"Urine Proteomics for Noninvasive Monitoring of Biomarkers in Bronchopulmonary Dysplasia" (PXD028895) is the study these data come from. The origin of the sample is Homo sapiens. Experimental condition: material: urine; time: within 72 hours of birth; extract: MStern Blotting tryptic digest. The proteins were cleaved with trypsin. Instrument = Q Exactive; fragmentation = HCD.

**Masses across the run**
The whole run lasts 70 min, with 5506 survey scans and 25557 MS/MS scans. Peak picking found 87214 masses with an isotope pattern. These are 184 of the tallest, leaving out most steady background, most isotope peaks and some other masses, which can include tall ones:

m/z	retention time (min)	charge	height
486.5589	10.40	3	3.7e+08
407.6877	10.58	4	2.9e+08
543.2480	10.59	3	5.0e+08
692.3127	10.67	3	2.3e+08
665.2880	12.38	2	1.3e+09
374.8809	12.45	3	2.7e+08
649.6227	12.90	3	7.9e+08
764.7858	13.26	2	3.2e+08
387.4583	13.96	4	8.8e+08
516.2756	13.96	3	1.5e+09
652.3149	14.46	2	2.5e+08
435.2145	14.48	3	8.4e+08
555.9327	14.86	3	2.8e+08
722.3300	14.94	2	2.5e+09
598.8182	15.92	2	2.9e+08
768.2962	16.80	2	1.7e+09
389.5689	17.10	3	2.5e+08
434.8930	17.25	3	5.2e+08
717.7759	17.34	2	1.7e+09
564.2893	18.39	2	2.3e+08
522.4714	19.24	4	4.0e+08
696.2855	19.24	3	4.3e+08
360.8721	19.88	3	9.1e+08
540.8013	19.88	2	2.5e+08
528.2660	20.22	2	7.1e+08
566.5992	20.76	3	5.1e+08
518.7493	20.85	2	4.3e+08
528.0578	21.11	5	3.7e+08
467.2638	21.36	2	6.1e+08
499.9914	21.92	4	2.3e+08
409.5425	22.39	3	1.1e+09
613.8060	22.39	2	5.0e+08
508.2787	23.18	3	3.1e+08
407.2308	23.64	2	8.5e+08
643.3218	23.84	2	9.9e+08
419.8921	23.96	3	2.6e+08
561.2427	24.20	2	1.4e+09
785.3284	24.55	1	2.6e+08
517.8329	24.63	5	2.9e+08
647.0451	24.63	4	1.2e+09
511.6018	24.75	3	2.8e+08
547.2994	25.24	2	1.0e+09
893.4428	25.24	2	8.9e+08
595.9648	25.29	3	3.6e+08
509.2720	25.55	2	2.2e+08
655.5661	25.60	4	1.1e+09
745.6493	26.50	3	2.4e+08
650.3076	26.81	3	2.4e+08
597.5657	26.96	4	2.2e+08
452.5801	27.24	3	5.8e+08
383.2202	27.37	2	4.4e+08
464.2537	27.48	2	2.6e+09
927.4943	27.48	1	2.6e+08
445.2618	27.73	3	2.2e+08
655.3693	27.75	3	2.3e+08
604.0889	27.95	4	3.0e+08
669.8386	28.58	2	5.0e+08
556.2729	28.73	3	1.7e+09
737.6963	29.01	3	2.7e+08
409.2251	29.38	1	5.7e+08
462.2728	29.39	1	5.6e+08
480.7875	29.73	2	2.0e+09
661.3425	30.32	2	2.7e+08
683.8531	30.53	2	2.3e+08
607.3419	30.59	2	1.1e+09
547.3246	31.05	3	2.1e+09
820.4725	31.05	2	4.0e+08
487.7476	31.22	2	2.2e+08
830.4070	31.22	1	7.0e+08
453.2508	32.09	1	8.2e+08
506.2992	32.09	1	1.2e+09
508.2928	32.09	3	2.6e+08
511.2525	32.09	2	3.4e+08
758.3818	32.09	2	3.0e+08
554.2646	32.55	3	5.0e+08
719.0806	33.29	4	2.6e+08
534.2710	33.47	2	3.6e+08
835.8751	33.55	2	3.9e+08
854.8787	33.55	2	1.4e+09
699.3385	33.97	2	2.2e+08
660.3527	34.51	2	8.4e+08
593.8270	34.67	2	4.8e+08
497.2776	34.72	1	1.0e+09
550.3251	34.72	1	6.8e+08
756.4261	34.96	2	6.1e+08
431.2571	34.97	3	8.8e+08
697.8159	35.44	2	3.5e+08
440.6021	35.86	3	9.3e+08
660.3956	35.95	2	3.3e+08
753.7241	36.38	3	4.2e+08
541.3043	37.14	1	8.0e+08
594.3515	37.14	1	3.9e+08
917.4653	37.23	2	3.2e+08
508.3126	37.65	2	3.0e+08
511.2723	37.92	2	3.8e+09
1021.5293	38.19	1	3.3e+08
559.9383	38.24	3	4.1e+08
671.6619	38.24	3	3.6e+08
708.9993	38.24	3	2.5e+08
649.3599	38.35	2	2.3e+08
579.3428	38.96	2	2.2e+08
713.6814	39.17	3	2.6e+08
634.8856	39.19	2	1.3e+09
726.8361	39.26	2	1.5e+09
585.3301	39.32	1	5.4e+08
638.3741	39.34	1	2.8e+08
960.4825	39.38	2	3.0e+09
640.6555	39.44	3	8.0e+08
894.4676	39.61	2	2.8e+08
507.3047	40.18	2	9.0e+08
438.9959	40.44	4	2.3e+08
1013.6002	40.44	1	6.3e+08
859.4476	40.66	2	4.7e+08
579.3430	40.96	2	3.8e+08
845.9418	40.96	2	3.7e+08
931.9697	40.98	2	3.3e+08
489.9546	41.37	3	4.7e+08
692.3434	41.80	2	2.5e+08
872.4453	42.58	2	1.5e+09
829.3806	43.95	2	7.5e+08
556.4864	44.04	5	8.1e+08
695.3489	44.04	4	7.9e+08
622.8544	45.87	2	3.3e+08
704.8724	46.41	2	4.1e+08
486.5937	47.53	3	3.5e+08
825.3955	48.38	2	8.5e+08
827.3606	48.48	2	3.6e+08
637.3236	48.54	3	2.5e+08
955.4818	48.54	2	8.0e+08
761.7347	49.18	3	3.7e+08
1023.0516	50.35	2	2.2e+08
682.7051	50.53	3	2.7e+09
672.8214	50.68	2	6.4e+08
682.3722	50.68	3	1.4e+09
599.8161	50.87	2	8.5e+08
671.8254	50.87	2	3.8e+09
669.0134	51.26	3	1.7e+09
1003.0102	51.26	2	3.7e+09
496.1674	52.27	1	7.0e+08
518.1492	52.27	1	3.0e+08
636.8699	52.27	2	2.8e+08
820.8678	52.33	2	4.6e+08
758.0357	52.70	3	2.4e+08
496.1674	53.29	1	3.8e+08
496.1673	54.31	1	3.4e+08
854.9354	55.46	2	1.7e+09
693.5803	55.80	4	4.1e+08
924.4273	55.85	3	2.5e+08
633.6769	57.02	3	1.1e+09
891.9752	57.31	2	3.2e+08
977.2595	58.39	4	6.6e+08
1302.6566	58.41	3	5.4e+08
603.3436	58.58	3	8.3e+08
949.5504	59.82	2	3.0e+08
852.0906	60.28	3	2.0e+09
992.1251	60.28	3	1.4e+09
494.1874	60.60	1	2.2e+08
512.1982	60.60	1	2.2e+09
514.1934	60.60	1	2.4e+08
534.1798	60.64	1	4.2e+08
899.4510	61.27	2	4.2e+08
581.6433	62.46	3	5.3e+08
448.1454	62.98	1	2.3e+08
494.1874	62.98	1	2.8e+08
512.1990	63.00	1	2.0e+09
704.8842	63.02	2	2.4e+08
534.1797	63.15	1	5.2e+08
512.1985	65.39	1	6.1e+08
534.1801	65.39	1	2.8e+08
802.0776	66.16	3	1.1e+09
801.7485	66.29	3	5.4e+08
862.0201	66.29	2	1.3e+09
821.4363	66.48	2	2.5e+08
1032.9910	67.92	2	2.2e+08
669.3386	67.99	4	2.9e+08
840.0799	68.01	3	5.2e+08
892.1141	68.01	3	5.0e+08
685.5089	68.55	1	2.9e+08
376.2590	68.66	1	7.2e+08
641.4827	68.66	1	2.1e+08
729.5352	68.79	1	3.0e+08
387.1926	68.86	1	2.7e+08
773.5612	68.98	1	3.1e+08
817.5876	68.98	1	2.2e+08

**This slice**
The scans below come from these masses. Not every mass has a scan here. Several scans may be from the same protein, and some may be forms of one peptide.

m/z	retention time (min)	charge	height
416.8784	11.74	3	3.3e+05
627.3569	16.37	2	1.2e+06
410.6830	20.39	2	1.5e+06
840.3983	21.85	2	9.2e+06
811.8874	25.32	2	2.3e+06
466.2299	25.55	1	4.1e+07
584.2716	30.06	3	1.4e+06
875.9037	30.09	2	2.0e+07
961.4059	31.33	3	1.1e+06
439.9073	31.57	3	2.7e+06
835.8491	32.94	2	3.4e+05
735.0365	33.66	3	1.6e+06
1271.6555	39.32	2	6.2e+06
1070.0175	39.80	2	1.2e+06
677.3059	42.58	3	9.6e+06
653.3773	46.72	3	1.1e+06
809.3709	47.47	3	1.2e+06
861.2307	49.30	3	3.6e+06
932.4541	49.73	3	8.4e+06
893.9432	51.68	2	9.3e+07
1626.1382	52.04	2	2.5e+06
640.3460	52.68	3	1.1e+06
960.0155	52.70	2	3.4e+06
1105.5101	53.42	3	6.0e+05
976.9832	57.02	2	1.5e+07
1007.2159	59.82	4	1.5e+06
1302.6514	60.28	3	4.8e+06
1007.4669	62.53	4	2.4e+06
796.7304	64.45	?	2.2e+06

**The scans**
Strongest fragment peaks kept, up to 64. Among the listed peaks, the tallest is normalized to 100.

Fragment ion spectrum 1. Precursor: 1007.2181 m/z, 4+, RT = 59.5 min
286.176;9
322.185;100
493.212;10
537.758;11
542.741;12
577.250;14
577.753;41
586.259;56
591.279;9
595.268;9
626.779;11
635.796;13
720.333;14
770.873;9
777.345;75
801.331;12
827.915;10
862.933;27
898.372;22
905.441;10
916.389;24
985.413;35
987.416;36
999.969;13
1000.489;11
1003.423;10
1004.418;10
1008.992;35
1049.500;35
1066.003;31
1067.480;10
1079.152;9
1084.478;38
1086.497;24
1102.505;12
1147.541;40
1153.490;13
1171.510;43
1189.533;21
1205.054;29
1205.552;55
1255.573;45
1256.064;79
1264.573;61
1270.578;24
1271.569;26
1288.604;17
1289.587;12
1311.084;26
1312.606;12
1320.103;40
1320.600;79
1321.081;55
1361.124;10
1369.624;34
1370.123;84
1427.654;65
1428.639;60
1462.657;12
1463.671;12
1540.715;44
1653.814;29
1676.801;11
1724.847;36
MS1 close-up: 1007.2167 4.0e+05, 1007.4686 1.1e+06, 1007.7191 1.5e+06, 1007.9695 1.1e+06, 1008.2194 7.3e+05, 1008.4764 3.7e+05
Labelled peaks:
ion	m/z
y2	322.19
y6	720.33
y7	777.35
y8	905.44
y10	1049.50
y12	1264.57
y13	1427.65
y14	1540.72
y14++	770.87
y15	1653.81
y16	1724.85
y16++	862.93
y19++	1066.00
y20++	1147.54
y21++	1205.05
y22++	1255.57
y23++	1320.10
y24++	1369.62
y26++	1462.66
b8	916.39
b9	1003.42
b10	1102.51
b11	1189.53
b11++	595.27
b12	1288.60
y18-NH3++	999.97
y23-H2O++	1311.08
y24-NH3++	1361.12
b8-H2O	898.37
b9-H2O	985.41
b9-H2O++	493.21
b10-H2O	1084.48
b10-H2O++	542.74
b11-H2O	1171.51
b11-H2O++	586.26
b12-H2O	1270.58
b12-H2O++	635.80
VSV internal	286.18
b9 iso1	1004.42
y21++ iso1	1205.55
y23++ iso1	1320.60
y24++ iso1	1370.12
Peptide: SPHWGSTYSVSVVETDYDQYALLYSQGSKGPGEDFR
Conf.: high, 99%

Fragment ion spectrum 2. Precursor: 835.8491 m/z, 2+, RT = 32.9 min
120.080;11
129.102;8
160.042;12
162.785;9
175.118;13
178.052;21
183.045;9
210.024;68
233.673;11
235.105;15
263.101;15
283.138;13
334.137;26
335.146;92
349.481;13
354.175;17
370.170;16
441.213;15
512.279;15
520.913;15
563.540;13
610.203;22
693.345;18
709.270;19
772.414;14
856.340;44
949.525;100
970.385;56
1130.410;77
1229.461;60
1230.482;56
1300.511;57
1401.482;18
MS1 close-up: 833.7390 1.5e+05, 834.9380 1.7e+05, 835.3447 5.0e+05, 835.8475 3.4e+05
Labelled peaks:
ion	m/z
y1	175.12
y2	335.15
y4	610.20
y5	709.27
y6	856.34
y7	970.39
y8	1130.41
y10	1300.51
b4	370.17
PGQ internal	283.14
PGQA internal	354.18
immonium F	120.08
Peptide: SPGQAVC[+57.0215]NFVC[+57.0215]DC[+57.0215]R at M+1
Conf.: high, 99%

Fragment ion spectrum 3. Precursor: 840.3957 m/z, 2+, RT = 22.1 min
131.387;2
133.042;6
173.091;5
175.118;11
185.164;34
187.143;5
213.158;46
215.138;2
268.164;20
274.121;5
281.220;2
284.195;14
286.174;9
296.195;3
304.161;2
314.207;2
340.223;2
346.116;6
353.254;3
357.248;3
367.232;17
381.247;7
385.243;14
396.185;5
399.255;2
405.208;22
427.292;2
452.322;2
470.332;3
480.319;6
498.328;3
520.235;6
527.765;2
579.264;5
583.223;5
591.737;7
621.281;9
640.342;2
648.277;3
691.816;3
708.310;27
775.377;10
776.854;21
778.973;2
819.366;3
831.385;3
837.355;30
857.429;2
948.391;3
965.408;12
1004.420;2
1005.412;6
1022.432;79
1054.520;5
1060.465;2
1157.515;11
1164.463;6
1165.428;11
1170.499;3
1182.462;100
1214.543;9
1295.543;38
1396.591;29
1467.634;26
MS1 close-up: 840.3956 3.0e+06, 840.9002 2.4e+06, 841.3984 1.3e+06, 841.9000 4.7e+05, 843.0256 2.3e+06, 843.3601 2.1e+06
Labelled peaks:
ion	m/z
y1	175.12
y2	304.16
y3	405.21
y4	520.24
y5	621.28
y6	708.31
y7	837.36
y8	965.41
y9	1022.43
y10	1182.46
y10++	591.74
y11	1295.54
y11++	648.28
y12	1396.59
y13	1467.63
b2	213.16
b3	284.20
b4	385.24
b5	498.33
y8-NH3	948.39
y9-H2O	1004.42
y9-NH3	1005.41
y10-H2O	1164.46
y10-NH3	1165.43
y10-NH3++	583.22
b4-H2O	367.23
b5-H2O	480.32
b6-H2O	640.34
a2	185.16
a4	357.25
a5	470.33
p-H2O++	831.39
AT internal	173.09
TL-CO internal	187.14
TL internal	215.14
LAT-H2O internal	268.16
LC[+57.0215] internal	274.12
LAT internal	286.17
C[+57.0215]GQ internal	346.12
immonium C(cam)	133.04
Peptide: VLATLC[+57.0215]GQESTDTER
Conf.: high, 99%

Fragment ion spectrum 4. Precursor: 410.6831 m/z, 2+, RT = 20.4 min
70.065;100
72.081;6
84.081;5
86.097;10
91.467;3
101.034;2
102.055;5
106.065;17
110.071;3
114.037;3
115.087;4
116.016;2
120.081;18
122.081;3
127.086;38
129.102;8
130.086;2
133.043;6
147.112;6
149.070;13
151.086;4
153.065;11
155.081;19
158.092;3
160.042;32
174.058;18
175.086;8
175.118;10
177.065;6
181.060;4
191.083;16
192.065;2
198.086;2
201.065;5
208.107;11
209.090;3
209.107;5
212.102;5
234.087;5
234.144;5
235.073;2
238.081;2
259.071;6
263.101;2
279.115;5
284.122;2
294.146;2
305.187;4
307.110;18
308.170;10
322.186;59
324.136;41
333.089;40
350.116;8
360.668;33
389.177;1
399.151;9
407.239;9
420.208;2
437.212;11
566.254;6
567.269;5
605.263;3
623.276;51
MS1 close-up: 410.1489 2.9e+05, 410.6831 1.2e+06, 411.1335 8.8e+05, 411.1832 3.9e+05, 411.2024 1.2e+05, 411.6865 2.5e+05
Labelled peaks:
ion	m/z
y1	175.12
y2	322.19
y3	437.21
y4	566.25
y5	623.28
y6++	360.67
b1	101.03
b2	198.09
y1-NH3	158.09
y5-H2O	605.26
PGE internal	284.12
PGED internal	399.15
immonium P	70.07
immonium E	102.06
immonium F	120.08
Peptide: [+43.0058]-GPGEDFR
Conf.: medium, 80%

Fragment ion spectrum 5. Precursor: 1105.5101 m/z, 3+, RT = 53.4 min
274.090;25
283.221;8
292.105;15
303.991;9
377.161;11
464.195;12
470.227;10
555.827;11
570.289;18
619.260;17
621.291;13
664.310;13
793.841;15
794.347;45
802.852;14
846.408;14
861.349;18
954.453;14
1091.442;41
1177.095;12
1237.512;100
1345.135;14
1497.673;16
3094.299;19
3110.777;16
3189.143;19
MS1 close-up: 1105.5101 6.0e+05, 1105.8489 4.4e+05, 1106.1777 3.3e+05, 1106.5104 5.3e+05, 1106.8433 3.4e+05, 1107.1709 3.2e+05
Labelled peaks:
ion	m/z
y3	377.16
y10	1237.51
y10++	619.26
y12	1497.67
b8	954.45
b14++	802.85
y14-H2O++	846.41
b11-H2O++	621.29
b14-H2O++	793.84
b14-NH3++	794.35
PQTDK internal	570.29
Peptide: FTAFC[+57.0215]KAQGFTEDTIVFLPQTDKC[+57.0215]MTEQ at M+1
Conf.: low, 60%

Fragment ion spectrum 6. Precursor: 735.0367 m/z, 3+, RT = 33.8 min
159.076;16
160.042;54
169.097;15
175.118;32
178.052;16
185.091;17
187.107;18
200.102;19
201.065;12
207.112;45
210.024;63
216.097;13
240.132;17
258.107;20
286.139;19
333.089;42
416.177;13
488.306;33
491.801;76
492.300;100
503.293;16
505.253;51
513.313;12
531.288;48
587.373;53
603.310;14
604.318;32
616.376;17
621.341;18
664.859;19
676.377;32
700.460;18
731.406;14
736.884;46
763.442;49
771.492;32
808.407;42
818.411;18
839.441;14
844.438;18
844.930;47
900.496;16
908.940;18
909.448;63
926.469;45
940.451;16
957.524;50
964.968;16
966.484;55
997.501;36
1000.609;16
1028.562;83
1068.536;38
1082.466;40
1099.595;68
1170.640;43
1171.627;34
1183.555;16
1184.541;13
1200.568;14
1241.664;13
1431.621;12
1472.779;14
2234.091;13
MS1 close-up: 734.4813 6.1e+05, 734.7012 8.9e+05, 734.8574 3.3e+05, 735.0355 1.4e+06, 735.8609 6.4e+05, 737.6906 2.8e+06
Labelled peaks:
ion	m/z
y1	175.12
y4	503.29
y5	616.38
y6	763.44
y7	900.50
y8	957.52
y9	1028.56
y10	1099.60
y11	1170.64
y12	1241.66
y12++	621.34
y13++	664.86
y15	1472.78
y15++	736.88
y17++	844.44
y18++	908.94
b2	187.11
b2-H2O	169.10
b3-H2O	240.13
AAG internal	200.10
SAQE internal	416.18
y18++ iso1	909.45
Peptide: VSAQESQGSSAAAAGHFLSLQR at M+1
Conf.: high, 98%

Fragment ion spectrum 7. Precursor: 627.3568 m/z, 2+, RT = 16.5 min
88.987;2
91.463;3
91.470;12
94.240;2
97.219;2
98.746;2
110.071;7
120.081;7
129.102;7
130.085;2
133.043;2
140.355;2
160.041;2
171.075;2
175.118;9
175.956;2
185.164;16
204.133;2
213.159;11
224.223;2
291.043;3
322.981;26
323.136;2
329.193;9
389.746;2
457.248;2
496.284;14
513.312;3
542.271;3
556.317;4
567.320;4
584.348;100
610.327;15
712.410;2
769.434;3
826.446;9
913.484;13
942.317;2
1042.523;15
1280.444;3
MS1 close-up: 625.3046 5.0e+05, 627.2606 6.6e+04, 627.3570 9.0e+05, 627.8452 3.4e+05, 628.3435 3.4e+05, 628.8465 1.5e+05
Labelled peaks:
ion	m/z
y1	175.12
y3	329.19
y4	457.25
y5	556.32
y7	712.41
y8	769.43
y9	826.45
y10	913.48
b2	213.16
a2	185.16
Peptide: LVQSGGGVVQPGR
Conf.: fairly high, 90%

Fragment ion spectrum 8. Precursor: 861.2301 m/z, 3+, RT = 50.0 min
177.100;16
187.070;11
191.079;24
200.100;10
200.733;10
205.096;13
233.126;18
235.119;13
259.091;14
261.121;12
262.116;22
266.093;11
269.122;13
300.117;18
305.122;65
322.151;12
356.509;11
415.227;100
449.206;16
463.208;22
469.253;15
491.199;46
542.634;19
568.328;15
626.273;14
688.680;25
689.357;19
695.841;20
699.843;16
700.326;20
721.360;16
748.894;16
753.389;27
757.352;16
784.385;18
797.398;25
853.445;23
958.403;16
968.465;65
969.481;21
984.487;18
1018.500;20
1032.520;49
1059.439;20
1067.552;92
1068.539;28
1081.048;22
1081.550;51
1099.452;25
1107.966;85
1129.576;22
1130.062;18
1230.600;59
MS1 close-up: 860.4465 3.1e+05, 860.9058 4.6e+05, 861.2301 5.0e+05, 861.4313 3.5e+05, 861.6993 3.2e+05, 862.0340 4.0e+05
Labelled peaks: no ion series assigned
Peptide: not identified

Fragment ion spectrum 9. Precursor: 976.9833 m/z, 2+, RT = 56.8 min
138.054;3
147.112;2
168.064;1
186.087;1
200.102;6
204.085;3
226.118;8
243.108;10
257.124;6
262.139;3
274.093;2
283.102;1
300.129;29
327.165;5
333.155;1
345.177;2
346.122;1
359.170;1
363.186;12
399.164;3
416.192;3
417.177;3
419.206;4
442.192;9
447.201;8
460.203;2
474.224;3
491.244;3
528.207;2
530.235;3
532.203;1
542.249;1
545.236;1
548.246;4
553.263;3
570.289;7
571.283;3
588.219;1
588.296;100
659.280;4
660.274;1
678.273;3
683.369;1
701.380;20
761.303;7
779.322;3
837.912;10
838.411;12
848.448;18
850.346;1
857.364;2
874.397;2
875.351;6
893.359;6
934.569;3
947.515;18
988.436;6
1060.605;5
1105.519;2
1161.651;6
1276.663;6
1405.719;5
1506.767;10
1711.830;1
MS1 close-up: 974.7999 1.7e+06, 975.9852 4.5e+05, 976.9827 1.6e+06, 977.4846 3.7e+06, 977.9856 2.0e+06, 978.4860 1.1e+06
Labelled peaks:
ion	m/z
y1	147.11
y2	262.14
y3	363.19
y4	491.24
y5	588.30
y6	701.38
y7	848.45
y8	947.52
y9	1060.61
y10	1161.65
y11	1276.66
y12	1405.72
y13	1506.77
b2	243.11
b3	300.13
b4	447.20
b5	548.25
b8	893.36
b10	1105.52
y3-H2O	345.18
y5-H2O	570.29
y6-H2O	683.37
b3-NH3	283.10
b5-H2O	530.24
b6-H2O	659.28
b8-H2O	875.35
b9-H2O	988.44
QG internal	186.09
PQ internal	226.12
PQT internal	327.17
QGF internal	333.16
TED internal	346.12
PQTD internal	442.19
Peptide: [+43.0058]-AQGFTEDTIVFLPQTDK
Conf.: fairly high, 85%

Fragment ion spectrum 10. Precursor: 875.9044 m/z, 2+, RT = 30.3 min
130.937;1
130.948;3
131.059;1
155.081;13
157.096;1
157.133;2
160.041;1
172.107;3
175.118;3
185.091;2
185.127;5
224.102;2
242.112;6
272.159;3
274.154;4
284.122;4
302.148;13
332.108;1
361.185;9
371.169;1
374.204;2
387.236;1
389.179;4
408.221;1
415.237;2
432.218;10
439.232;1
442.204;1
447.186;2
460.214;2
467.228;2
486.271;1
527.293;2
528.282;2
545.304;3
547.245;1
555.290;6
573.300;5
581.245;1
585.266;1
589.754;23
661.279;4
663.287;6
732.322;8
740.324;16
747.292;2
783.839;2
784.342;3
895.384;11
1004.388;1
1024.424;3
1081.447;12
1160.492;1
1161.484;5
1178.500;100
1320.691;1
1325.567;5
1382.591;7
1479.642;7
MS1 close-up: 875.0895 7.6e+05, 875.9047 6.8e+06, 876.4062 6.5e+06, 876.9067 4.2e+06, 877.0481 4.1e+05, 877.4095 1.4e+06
Labelled peaks:
ion	m/z
y1	175.12
y3	432.22
y4	547.25
y6	732.32
y7	895.38
y8	1024.42
y9	1081.45
y10	1178.50
y10++	589.75
y11	1325.57
y11++	663.29
y12	1382.59
y13	1479.64
y13++	740.32
y14++	783.84
b2	185.13
b3	272.16
b6	573.30
y10-H2O	1160.49
y10-NH3	1161.48
y10-NH3++	581.25
b5-H2O	408.22
b6-H2O	555.29
a2	157.13
a6	545.30
PG internal	155.08
SP-CO internal	157.10
SP internal	185.09
SPG-H2O internal	224.10
SPG internal	242.11
PGE internal	284.12
PGF internal	302.15
SPGF internal	389.18
PGEY internal	447.19
PGFPGE internal	585.27
y14++ iso1	784.34
Peptide: LASPGFPGEYANDQER
Conf.: high, 99%

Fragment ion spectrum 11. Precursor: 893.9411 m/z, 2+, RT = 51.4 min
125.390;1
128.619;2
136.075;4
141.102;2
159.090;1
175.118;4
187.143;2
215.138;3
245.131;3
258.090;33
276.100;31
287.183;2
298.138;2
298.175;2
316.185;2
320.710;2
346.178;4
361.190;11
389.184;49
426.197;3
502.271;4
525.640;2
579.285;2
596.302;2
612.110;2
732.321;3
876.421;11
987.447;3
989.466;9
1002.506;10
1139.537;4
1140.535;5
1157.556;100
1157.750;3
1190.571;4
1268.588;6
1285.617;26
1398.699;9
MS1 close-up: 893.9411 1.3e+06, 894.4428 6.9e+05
Labelled peaks:
ion	m/z
y1	175.12
y6	732.32
y9	989.47
y11	1157.56
y11++	579.29
y12	1285.62
y13	1398.70
b2	276.10
b3	389.18
b4	502.27
y11-H2O	1139.54
y11-NH3	1140.54
y12-NH3	1268.59
b2-H2O	258.09
a3	361.19
ML internal	245.13
immonium Y	136.08
Peptide: [+43.0058]-TMLLQPAGSLGSYSYR
Conf.: low, 40%

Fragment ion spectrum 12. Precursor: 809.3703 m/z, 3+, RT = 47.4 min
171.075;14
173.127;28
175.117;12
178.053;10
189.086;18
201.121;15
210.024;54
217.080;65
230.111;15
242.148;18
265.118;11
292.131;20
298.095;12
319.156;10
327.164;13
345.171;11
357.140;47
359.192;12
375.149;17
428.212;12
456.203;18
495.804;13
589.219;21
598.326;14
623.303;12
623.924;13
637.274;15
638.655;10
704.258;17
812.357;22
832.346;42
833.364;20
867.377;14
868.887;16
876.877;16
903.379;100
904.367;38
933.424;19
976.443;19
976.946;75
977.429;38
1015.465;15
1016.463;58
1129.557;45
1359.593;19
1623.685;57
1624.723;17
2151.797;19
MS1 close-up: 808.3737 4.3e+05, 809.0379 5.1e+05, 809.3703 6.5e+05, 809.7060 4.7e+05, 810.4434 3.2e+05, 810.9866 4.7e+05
Labelled peaks:
ion	m/z
y2	292.13
y4	589.22
y5	704.26
y6	832.35
y7	903.38
y8	1016.46
y9	1129.56
y11	1359.59
y13	1623.69
y13++	812.36
y14++	876.88
y15++	933.42
y16++	976.95
b2	217.08
b4	375.15
b4-H2O	357.14
b5-H2O	456.20
a2	189.09
SL-CO internal	173.13
SL internal	201.12
TY internal	265.12
C[+57.0215]H internal	298.10
Peptide: TDTGVSLQ[+0.9840]TYDDLLAKDC[+57.0215]HC[+57.0215]I
Conf.: low, 55%
Other possibilities: TDTGVSLQTYDDLLAKDC[+57.0215]HC[+57.0215]I at M+1 (low, 45%)
Either deamidation, or the instrument picked a heavier isotope.

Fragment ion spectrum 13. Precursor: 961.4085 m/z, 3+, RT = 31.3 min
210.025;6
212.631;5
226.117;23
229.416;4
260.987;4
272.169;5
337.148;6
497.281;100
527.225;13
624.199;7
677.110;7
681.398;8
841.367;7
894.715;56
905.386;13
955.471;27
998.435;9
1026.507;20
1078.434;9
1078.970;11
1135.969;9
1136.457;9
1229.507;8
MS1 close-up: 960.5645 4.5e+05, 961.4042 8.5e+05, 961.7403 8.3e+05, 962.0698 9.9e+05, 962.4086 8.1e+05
Labelled peaks:
ion	m/z
y2	272.17
y5	497.28
y7	681.40
y9	955.47
y10	1026.51
y17++	905.39
y19++	998.44
y21++	1135.97
b4-H2O	337.15
APG internal	226.12
PGAWD internal	527.23
Peptide: EAPGAWDC[+57.0215]SVENGGC[+57.0215]EHAC[+57.0215]NAIPGAPR
Conf.: fairly high, 90%

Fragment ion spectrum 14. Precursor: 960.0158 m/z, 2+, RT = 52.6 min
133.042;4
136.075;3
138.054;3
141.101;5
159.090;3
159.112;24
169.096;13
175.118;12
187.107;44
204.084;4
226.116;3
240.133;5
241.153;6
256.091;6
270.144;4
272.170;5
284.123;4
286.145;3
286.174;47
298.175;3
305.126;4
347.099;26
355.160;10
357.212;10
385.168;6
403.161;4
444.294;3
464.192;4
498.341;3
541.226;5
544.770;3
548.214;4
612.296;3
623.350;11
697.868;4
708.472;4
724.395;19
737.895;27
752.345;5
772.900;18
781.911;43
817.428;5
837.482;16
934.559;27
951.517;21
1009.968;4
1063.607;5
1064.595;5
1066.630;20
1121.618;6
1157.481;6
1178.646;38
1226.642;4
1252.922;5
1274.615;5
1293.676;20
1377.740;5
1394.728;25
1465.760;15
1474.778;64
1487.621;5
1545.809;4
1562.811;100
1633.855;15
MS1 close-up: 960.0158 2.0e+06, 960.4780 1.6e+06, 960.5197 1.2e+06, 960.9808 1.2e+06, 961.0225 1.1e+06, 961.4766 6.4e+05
Labelled peaks:
ion	m/z
y1	175.12
y5	623.35
y6	724.40
y7	837.48
y8	951.52
y9	1064.60
y10	1121.62
y11	1178.65
y12	1293.68
y13	1394.73
y13++	697.87
y14	1465.76
y15	1562.81
y15++	781.91
y16	1633.86
y16++	817.43
b2	187.11
b3	286.17
b4	357.21
y15-H2O++	772.90
b2-H2O	169.10
a2	159.11
APA internal	240.13
PAT internal	270.14
PATD internal	385.17
Peptide: SVVAPATDGGLNLTSTFLR
Conf.: high, 99%
Apparently also in the isolation window: GEC[+57.0215]VPGEQEPEPILIPR [z=2] - y2 272.17, b3 347.10, y4 498.34, y6 708.47, y9 1063.61, y12 1377.74, y13 1474.78

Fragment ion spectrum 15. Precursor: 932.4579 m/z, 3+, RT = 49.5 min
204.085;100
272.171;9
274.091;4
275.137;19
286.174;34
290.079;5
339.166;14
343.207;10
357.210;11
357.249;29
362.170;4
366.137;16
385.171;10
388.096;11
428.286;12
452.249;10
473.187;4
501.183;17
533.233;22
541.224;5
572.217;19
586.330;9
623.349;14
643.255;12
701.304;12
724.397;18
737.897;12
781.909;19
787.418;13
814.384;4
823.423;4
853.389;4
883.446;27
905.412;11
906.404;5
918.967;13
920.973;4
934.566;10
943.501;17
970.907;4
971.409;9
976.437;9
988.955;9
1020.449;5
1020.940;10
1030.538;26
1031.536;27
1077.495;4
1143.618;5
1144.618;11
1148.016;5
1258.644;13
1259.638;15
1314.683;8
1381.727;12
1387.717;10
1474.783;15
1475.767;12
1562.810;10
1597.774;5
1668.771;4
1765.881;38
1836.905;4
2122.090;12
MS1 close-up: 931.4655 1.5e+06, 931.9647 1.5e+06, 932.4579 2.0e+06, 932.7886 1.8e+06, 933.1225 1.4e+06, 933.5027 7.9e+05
Labelled peaks: no ion series assigned
Peptide: unknown

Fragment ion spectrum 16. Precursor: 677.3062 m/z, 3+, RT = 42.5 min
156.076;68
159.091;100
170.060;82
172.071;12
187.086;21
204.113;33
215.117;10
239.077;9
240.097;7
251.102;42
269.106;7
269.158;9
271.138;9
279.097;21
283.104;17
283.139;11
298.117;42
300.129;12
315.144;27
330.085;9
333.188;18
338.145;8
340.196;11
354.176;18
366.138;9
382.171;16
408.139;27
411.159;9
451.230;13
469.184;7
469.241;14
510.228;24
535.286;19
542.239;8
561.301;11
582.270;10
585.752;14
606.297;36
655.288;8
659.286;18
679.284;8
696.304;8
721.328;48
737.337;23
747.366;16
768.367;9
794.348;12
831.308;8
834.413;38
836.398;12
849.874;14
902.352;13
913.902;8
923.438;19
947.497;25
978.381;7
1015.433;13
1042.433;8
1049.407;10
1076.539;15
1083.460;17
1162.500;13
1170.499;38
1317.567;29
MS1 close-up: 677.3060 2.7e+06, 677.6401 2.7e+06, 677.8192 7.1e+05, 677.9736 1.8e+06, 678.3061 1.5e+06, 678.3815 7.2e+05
Labelled peaks:
ion	m/z
y1	156.08
y2	269.16
y3	340.20
y4	469.24
y5	606.30
y6	737.34
y7	836.40
y8	923.44
y9	1083.46
y9++	542.24
y10	1170.50
y10++	585.75
y11	1317.57
y11++	659.29
y14++	794.35
b2	315.14
y4-H2O	451.23
y15-NH3++	849.87
y16-NH3++	913.90
b2-NH3	298.12
b6-NH3	696.30
GN internal	172.07
MH internal	269.11
GNV internal	271.14
QGN internal	300.13
HEA internal	338.15
MHEA internal	469.18
immonium W	159.09
Peptide: WQQGNVFSC[+57.0215]SVMHEALH
Conf.: high, 99%

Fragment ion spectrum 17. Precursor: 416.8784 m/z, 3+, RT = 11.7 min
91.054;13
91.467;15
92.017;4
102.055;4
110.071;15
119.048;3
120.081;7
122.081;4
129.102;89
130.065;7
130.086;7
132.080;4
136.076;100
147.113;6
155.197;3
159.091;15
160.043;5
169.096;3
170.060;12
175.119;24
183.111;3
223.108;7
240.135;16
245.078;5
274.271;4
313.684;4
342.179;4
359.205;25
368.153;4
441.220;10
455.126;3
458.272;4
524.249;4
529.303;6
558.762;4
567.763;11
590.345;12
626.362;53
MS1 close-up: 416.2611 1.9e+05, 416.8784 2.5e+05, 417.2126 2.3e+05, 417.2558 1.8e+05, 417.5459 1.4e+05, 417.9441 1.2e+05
Labelled peaks:
ion	m/z
y1	175.12
y3	359.21
y4	458.27
y6	626.36
y6++	313.68
y3-NH3	342.18
a2	223.11
PA internal	169.10
DE internal	245.08
immonium E	102.06
immonium Y	136.08
Peptide: YSDEKPAVPSR
Conf.: high, 99%

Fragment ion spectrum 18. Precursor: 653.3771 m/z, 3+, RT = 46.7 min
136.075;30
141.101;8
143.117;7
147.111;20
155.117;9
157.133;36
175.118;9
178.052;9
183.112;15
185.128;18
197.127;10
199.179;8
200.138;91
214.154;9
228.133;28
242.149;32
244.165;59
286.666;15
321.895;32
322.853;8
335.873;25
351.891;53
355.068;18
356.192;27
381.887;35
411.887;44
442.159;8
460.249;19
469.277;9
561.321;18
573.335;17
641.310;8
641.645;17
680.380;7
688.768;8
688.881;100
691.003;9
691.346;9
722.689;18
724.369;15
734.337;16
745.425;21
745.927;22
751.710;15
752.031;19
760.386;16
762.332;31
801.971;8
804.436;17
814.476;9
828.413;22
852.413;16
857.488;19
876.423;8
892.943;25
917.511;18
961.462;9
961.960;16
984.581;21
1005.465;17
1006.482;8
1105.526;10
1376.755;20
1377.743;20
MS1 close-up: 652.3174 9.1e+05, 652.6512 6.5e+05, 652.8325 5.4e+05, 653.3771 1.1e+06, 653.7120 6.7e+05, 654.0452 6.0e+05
Labelled peaks:
ion	m/z
y1	147.11
y4	460.25
y5	573.34
y7	814.48
y9	984.58
y10++	561.32
y13	1376.76
y13++	688.88
y14++	745.43
y15++	801.97
b2	228.13
b3	356.19
b4	469.28
y13-NH3++	680.38
y16-NH3++	857.49
a2	200.14
y14++ iso1	745.93
Peptide: NIQLLPGTHGLQILNAQK
Conf.: high, 99%

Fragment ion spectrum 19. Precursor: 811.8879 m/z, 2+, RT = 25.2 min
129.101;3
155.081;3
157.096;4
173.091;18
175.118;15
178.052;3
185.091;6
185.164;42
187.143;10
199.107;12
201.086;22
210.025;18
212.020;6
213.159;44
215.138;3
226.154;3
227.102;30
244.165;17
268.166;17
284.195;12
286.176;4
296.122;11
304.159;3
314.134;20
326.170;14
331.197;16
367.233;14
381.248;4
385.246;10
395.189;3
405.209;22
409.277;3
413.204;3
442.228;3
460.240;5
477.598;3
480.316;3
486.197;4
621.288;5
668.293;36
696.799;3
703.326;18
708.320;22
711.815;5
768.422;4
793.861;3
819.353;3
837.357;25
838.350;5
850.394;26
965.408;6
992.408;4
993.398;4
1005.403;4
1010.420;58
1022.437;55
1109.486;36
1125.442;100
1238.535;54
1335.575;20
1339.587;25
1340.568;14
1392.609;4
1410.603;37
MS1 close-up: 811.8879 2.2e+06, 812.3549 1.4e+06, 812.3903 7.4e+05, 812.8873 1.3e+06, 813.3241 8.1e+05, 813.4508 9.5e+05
Relative to scan 3, this peptide measures about 57.02 Da lighter. Shared peaks include that scan's y1, y2, y3, y5, y6, y7, y8 and y9. Shifted by that mass: that scan's y10 to 1125.44, y11 to 1238.54, y12 to 1339.59, y13 to 1410.60.
Labelled peaks:
ion	m/z
y1	175.12
y2	304.16
y3	405.21
y5	621.29
y6	708.32
y7	837.36
y8	965.41
y9	1022.44
y10	1125.44
y11	1238.54
y12	1339.59
y13	1410.60
b2	213.16
b3	284.20
b4	385.25
y7-H2O	819.35
y9-NH3	1005.40
y13-H2O	1392.61
y13-H2O++	696.80
b4-H2O	367.23
b5-H2O	480.32
b8-H2O	768.42
a2	185.16
AT-H2O internal	155.08
AT internal	173.09
TL-CO internal	187.14
TL internal	215.14
LAT-H2O internal	268.17
LAT internal	286.18
Peptide: VLATLCGQESTDTER
Conf.: high, 99%

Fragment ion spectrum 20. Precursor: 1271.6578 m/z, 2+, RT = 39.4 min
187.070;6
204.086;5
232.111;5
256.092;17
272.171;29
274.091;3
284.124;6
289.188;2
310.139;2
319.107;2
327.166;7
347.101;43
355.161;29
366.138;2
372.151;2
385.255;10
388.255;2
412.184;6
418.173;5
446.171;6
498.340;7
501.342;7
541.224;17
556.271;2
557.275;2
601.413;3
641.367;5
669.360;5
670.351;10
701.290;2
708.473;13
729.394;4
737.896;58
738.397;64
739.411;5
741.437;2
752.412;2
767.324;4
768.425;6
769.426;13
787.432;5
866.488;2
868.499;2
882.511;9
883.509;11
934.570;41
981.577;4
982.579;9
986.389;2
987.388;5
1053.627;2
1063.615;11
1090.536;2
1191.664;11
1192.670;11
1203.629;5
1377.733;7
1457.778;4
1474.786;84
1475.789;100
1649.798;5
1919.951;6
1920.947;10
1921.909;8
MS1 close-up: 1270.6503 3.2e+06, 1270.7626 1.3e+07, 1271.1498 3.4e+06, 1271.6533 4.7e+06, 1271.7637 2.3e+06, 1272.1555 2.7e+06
Labelled peaks:
ion	m/z
y2	272.17
y3	385.26
b6	641.37
b9	882.51
b9 iso1	883.51
Peptide: VVAKNELGASKPSDTSQPWC[+57.0215]IPR at M+2
Conf.: low, 40%

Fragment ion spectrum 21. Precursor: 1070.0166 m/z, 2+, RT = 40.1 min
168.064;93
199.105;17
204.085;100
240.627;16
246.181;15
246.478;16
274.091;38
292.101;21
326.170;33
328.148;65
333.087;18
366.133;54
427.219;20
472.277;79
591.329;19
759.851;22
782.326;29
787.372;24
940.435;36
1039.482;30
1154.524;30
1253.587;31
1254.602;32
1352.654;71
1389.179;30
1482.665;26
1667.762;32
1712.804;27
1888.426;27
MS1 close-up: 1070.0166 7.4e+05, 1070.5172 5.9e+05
Labelled peaks:
ion	m/z
y2	246.18
y4	472.28
y8	940.44
y10	1154.52
y11	1253.59
y12	1352.65
y15	1712.80
b2	199.11
b3	328.15
b4	427.22
b7	787.37
b15	1667.76
PEV internal	326.17
Peptide: TPEVTC[+57.0215]VVVDVSHEDPEVK
Conf.: high, 99%

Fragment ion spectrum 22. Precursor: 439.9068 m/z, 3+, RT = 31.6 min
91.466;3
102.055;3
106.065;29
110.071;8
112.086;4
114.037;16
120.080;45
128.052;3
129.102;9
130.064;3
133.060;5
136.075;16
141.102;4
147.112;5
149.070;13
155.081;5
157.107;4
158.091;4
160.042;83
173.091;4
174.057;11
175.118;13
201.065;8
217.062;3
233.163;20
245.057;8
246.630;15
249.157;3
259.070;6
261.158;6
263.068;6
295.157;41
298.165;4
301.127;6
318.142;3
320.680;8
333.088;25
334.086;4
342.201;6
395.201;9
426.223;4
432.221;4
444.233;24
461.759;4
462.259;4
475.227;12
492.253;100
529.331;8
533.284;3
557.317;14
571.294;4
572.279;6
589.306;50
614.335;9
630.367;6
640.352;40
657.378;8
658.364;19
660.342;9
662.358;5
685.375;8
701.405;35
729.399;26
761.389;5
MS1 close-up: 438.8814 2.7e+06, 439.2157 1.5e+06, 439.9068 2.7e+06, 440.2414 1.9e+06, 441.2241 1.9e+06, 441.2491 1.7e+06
Labelled peaks:
ion	m/z
y1	175.12
y3	395.20
y4	492.25
y4++	246.63
y5	589.31
y5++	295.16
y6	660.34
y7	761.39
b3	444.23
b4	557.32
b5	658.36
b6	729.40
b8++	462.26
y1-H2O	157.11
y1-NH3	158.09
y4-NH3	475.23
y5-NH3	572.28
b3-H2O	426.22
b5-H2O	640.35
b5-H2O++	320.68
a5	630.37
a6	701.41
PG internal	155.08
TA internal	173.09
PGY internal	318.14
immonium R-NH3	112.09
immonium Y	136.08
Peptide: RWTLTAPPGYR
Conf.: high, 99%

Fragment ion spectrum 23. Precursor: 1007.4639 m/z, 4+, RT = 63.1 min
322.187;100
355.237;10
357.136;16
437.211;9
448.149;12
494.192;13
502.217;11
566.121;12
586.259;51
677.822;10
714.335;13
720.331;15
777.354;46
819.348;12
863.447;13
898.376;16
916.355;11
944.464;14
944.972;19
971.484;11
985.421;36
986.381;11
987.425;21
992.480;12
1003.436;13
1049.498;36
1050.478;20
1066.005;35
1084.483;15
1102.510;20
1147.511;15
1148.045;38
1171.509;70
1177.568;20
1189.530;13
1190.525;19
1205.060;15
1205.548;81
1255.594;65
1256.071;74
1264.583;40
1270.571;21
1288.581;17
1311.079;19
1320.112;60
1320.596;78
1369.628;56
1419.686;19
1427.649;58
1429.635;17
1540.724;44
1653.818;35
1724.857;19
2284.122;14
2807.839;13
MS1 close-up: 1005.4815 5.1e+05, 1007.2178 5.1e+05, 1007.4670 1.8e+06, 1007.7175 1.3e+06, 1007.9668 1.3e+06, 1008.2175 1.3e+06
Labelled peaks:
ion	m/z
y2	322.19
y3	437.21
y6	720.33
y7	777.35
y9	992.48
y10	1049.50
y11	1177.57
y12	1264.58
y13	1427.65
y13++	714.34
y14	1540.72
y15	1653.82
y16	1724.86
y17++	944.46
y19++	1066.01
y21++	1205.06
y22++	1255.59
y23++	1320.11
y24++	1369.63
b9	1003.44
b9++	502.22
b10	1102.51
b11	1189.53
b12	1288.58
y23-H2O++	1311.08
b8-H2O	898.38
b9-H2O	985.42
b10-H2O	1084.48
b11-H2O	1171.51
b11-H2O++	586.26
b12-H2O	1270.57
y17++ iso1	944.97
b11 iso1	1190.53
Peptide: SPHWGSTYSVSVVETDYDQYALLYSQGSKGPGEDFR at M+1
Conf.: medium, 65%
Other possibilities: SPHWGSTYSVSVVETDYDQ[+0.9840]YALLYSQGSKGPGEDFR (very low, 15%)
Either deamidation, or the instrument picked a heavier isotope.

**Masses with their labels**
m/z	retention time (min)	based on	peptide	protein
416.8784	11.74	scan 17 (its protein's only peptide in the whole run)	YSDEKPAVPSR	LAYN (rests on one peptide)
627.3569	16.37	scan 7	LVQSGGGVVQPGR	Immunoglobulin gamma-1 heavy chain (P0DOX5)
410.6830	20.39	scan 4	[+43.0058]-GPGEDFR (uncertain)	PTGDS, if the peptide is right
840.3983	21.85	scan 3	VLATLC[+57.0215]GQESTDTER	MASP2
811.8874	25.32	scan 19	VLATLCGQESTDTER	MASP2
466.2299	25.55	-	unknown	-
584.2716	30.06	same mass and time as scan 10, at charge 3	LASPGFPGEYANDQER	MASP2
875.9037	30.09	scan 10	LASPGFPGEYANDQER	MASP2
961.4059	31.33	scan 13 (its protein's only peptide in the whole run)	EAPGAWDC[+57.0215]SVENGGC[+57.0215]EHAC[+57.0215]NAIPGAPR	THBD (rests on one peptide)
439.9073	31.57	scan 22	RWTLTAPPGYR	MASP2
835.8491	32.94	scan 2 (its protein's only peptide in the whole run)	SPGQAVC[+57.0215]NFVC[+57.0215]DC[+57.0215]R at M+1	MAMDC4 (rests on one peptide)
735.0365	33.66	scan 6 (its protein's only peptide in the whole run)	VSAQESQGSSAAAAGHFLSLQR at M+1	MAMDC4 (rests on one peptide)
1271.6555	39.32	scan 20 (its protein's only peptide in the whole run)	VVAKNELGASKPSDTSQPWC[+57.0215]IPR at M+2 (only a guess)	IGFN1 (or a close relative), if the peptide is right (rests on one peptide)
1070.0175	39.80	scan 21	TPEVTC[+57.0215]VVVDVSHEDPEVK	Immunoglobulin gamma-1 heavy chain (P0DOX5) (or a close relative)
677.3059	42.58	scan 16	WQQGNVFSC[+57.0215]SVMHEALH	Immunoglobulin gamma-1 heavy chain (P0DOX5) (or a close relative)
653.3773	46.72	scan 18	NIQLLPGTHGLQILNAQK	HMCN2
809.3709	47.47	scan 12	TDTGVSLQ[+0.9840]TYDDLLAKDC[+57.0215]HC[+57.0215]I (uncertain)	GDF15
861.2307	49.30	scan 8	unknown	-
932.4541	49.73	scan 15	unknown	-
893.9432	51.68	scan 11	[+43.0058]-TMLLQPAGSLGSYSYR (only a guess)	PTGDS, if the peptide is right
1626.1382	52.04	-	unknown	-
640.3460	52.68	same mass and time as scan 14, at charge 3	SVVAPATDGGLNLTSTFLR	PTGDS
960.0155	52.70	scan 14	SVVAPATDGGLNLTSTFLR	PTGDS
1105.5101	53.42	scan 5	FTAFC[+57.0215]KAQGFTEDTIVFLPQTDKC[+57.0215]MTEQ at M+1 (uncertain)	PTGDS, if the peptide is right
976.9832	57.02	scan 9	[+43.0058]-AQGFTEDTIVFLPQTDK	PTGDS
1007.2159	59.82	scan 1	SPHWGSTYSVSVVETDYDQYALLYSQGSKGPGEDFR	PTGDS
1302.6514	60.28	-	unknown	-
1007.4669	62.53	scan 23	SPHWGSTYSVSVVETDYDQYALLYSQGSKGPGEDFR at M+1 (uncertain)	PTGDS, if the peptide is right
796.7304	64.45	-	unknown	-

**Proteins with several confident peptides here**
- Scans 1, 9 and 14: 3 peptides of Prostaglandin-H2 D-isomerase (PTGDS, P41222). These scans cover residues 67-85, 109-144 and 169-185 of its 190 residues. Scans 4, 5, 11 and 23 may belong here too.
- Scans 2 and 6: 2 peptides of Apical endosomal glycoprotein (MAMDC4, Q6UXC1). These scans cover residues 30-43 and 516-537 of its 1216 residues.
- Scans 3, 10, 19 and 22: 3 peptides of Mannan-binding lectin serine protease 2 (MASP2, O00187). These scans cover residues 30-56 and 85-99 of its 686 residues.
- Scans 7, 16 and 21: 3 peptides of Immunoglobulin gamma-1 heavy chain (P0DOX5). These scans cover residues 4-16, 258-276 and 419-435 of its 449 residues. 2 of the peptides could also come from a close relative.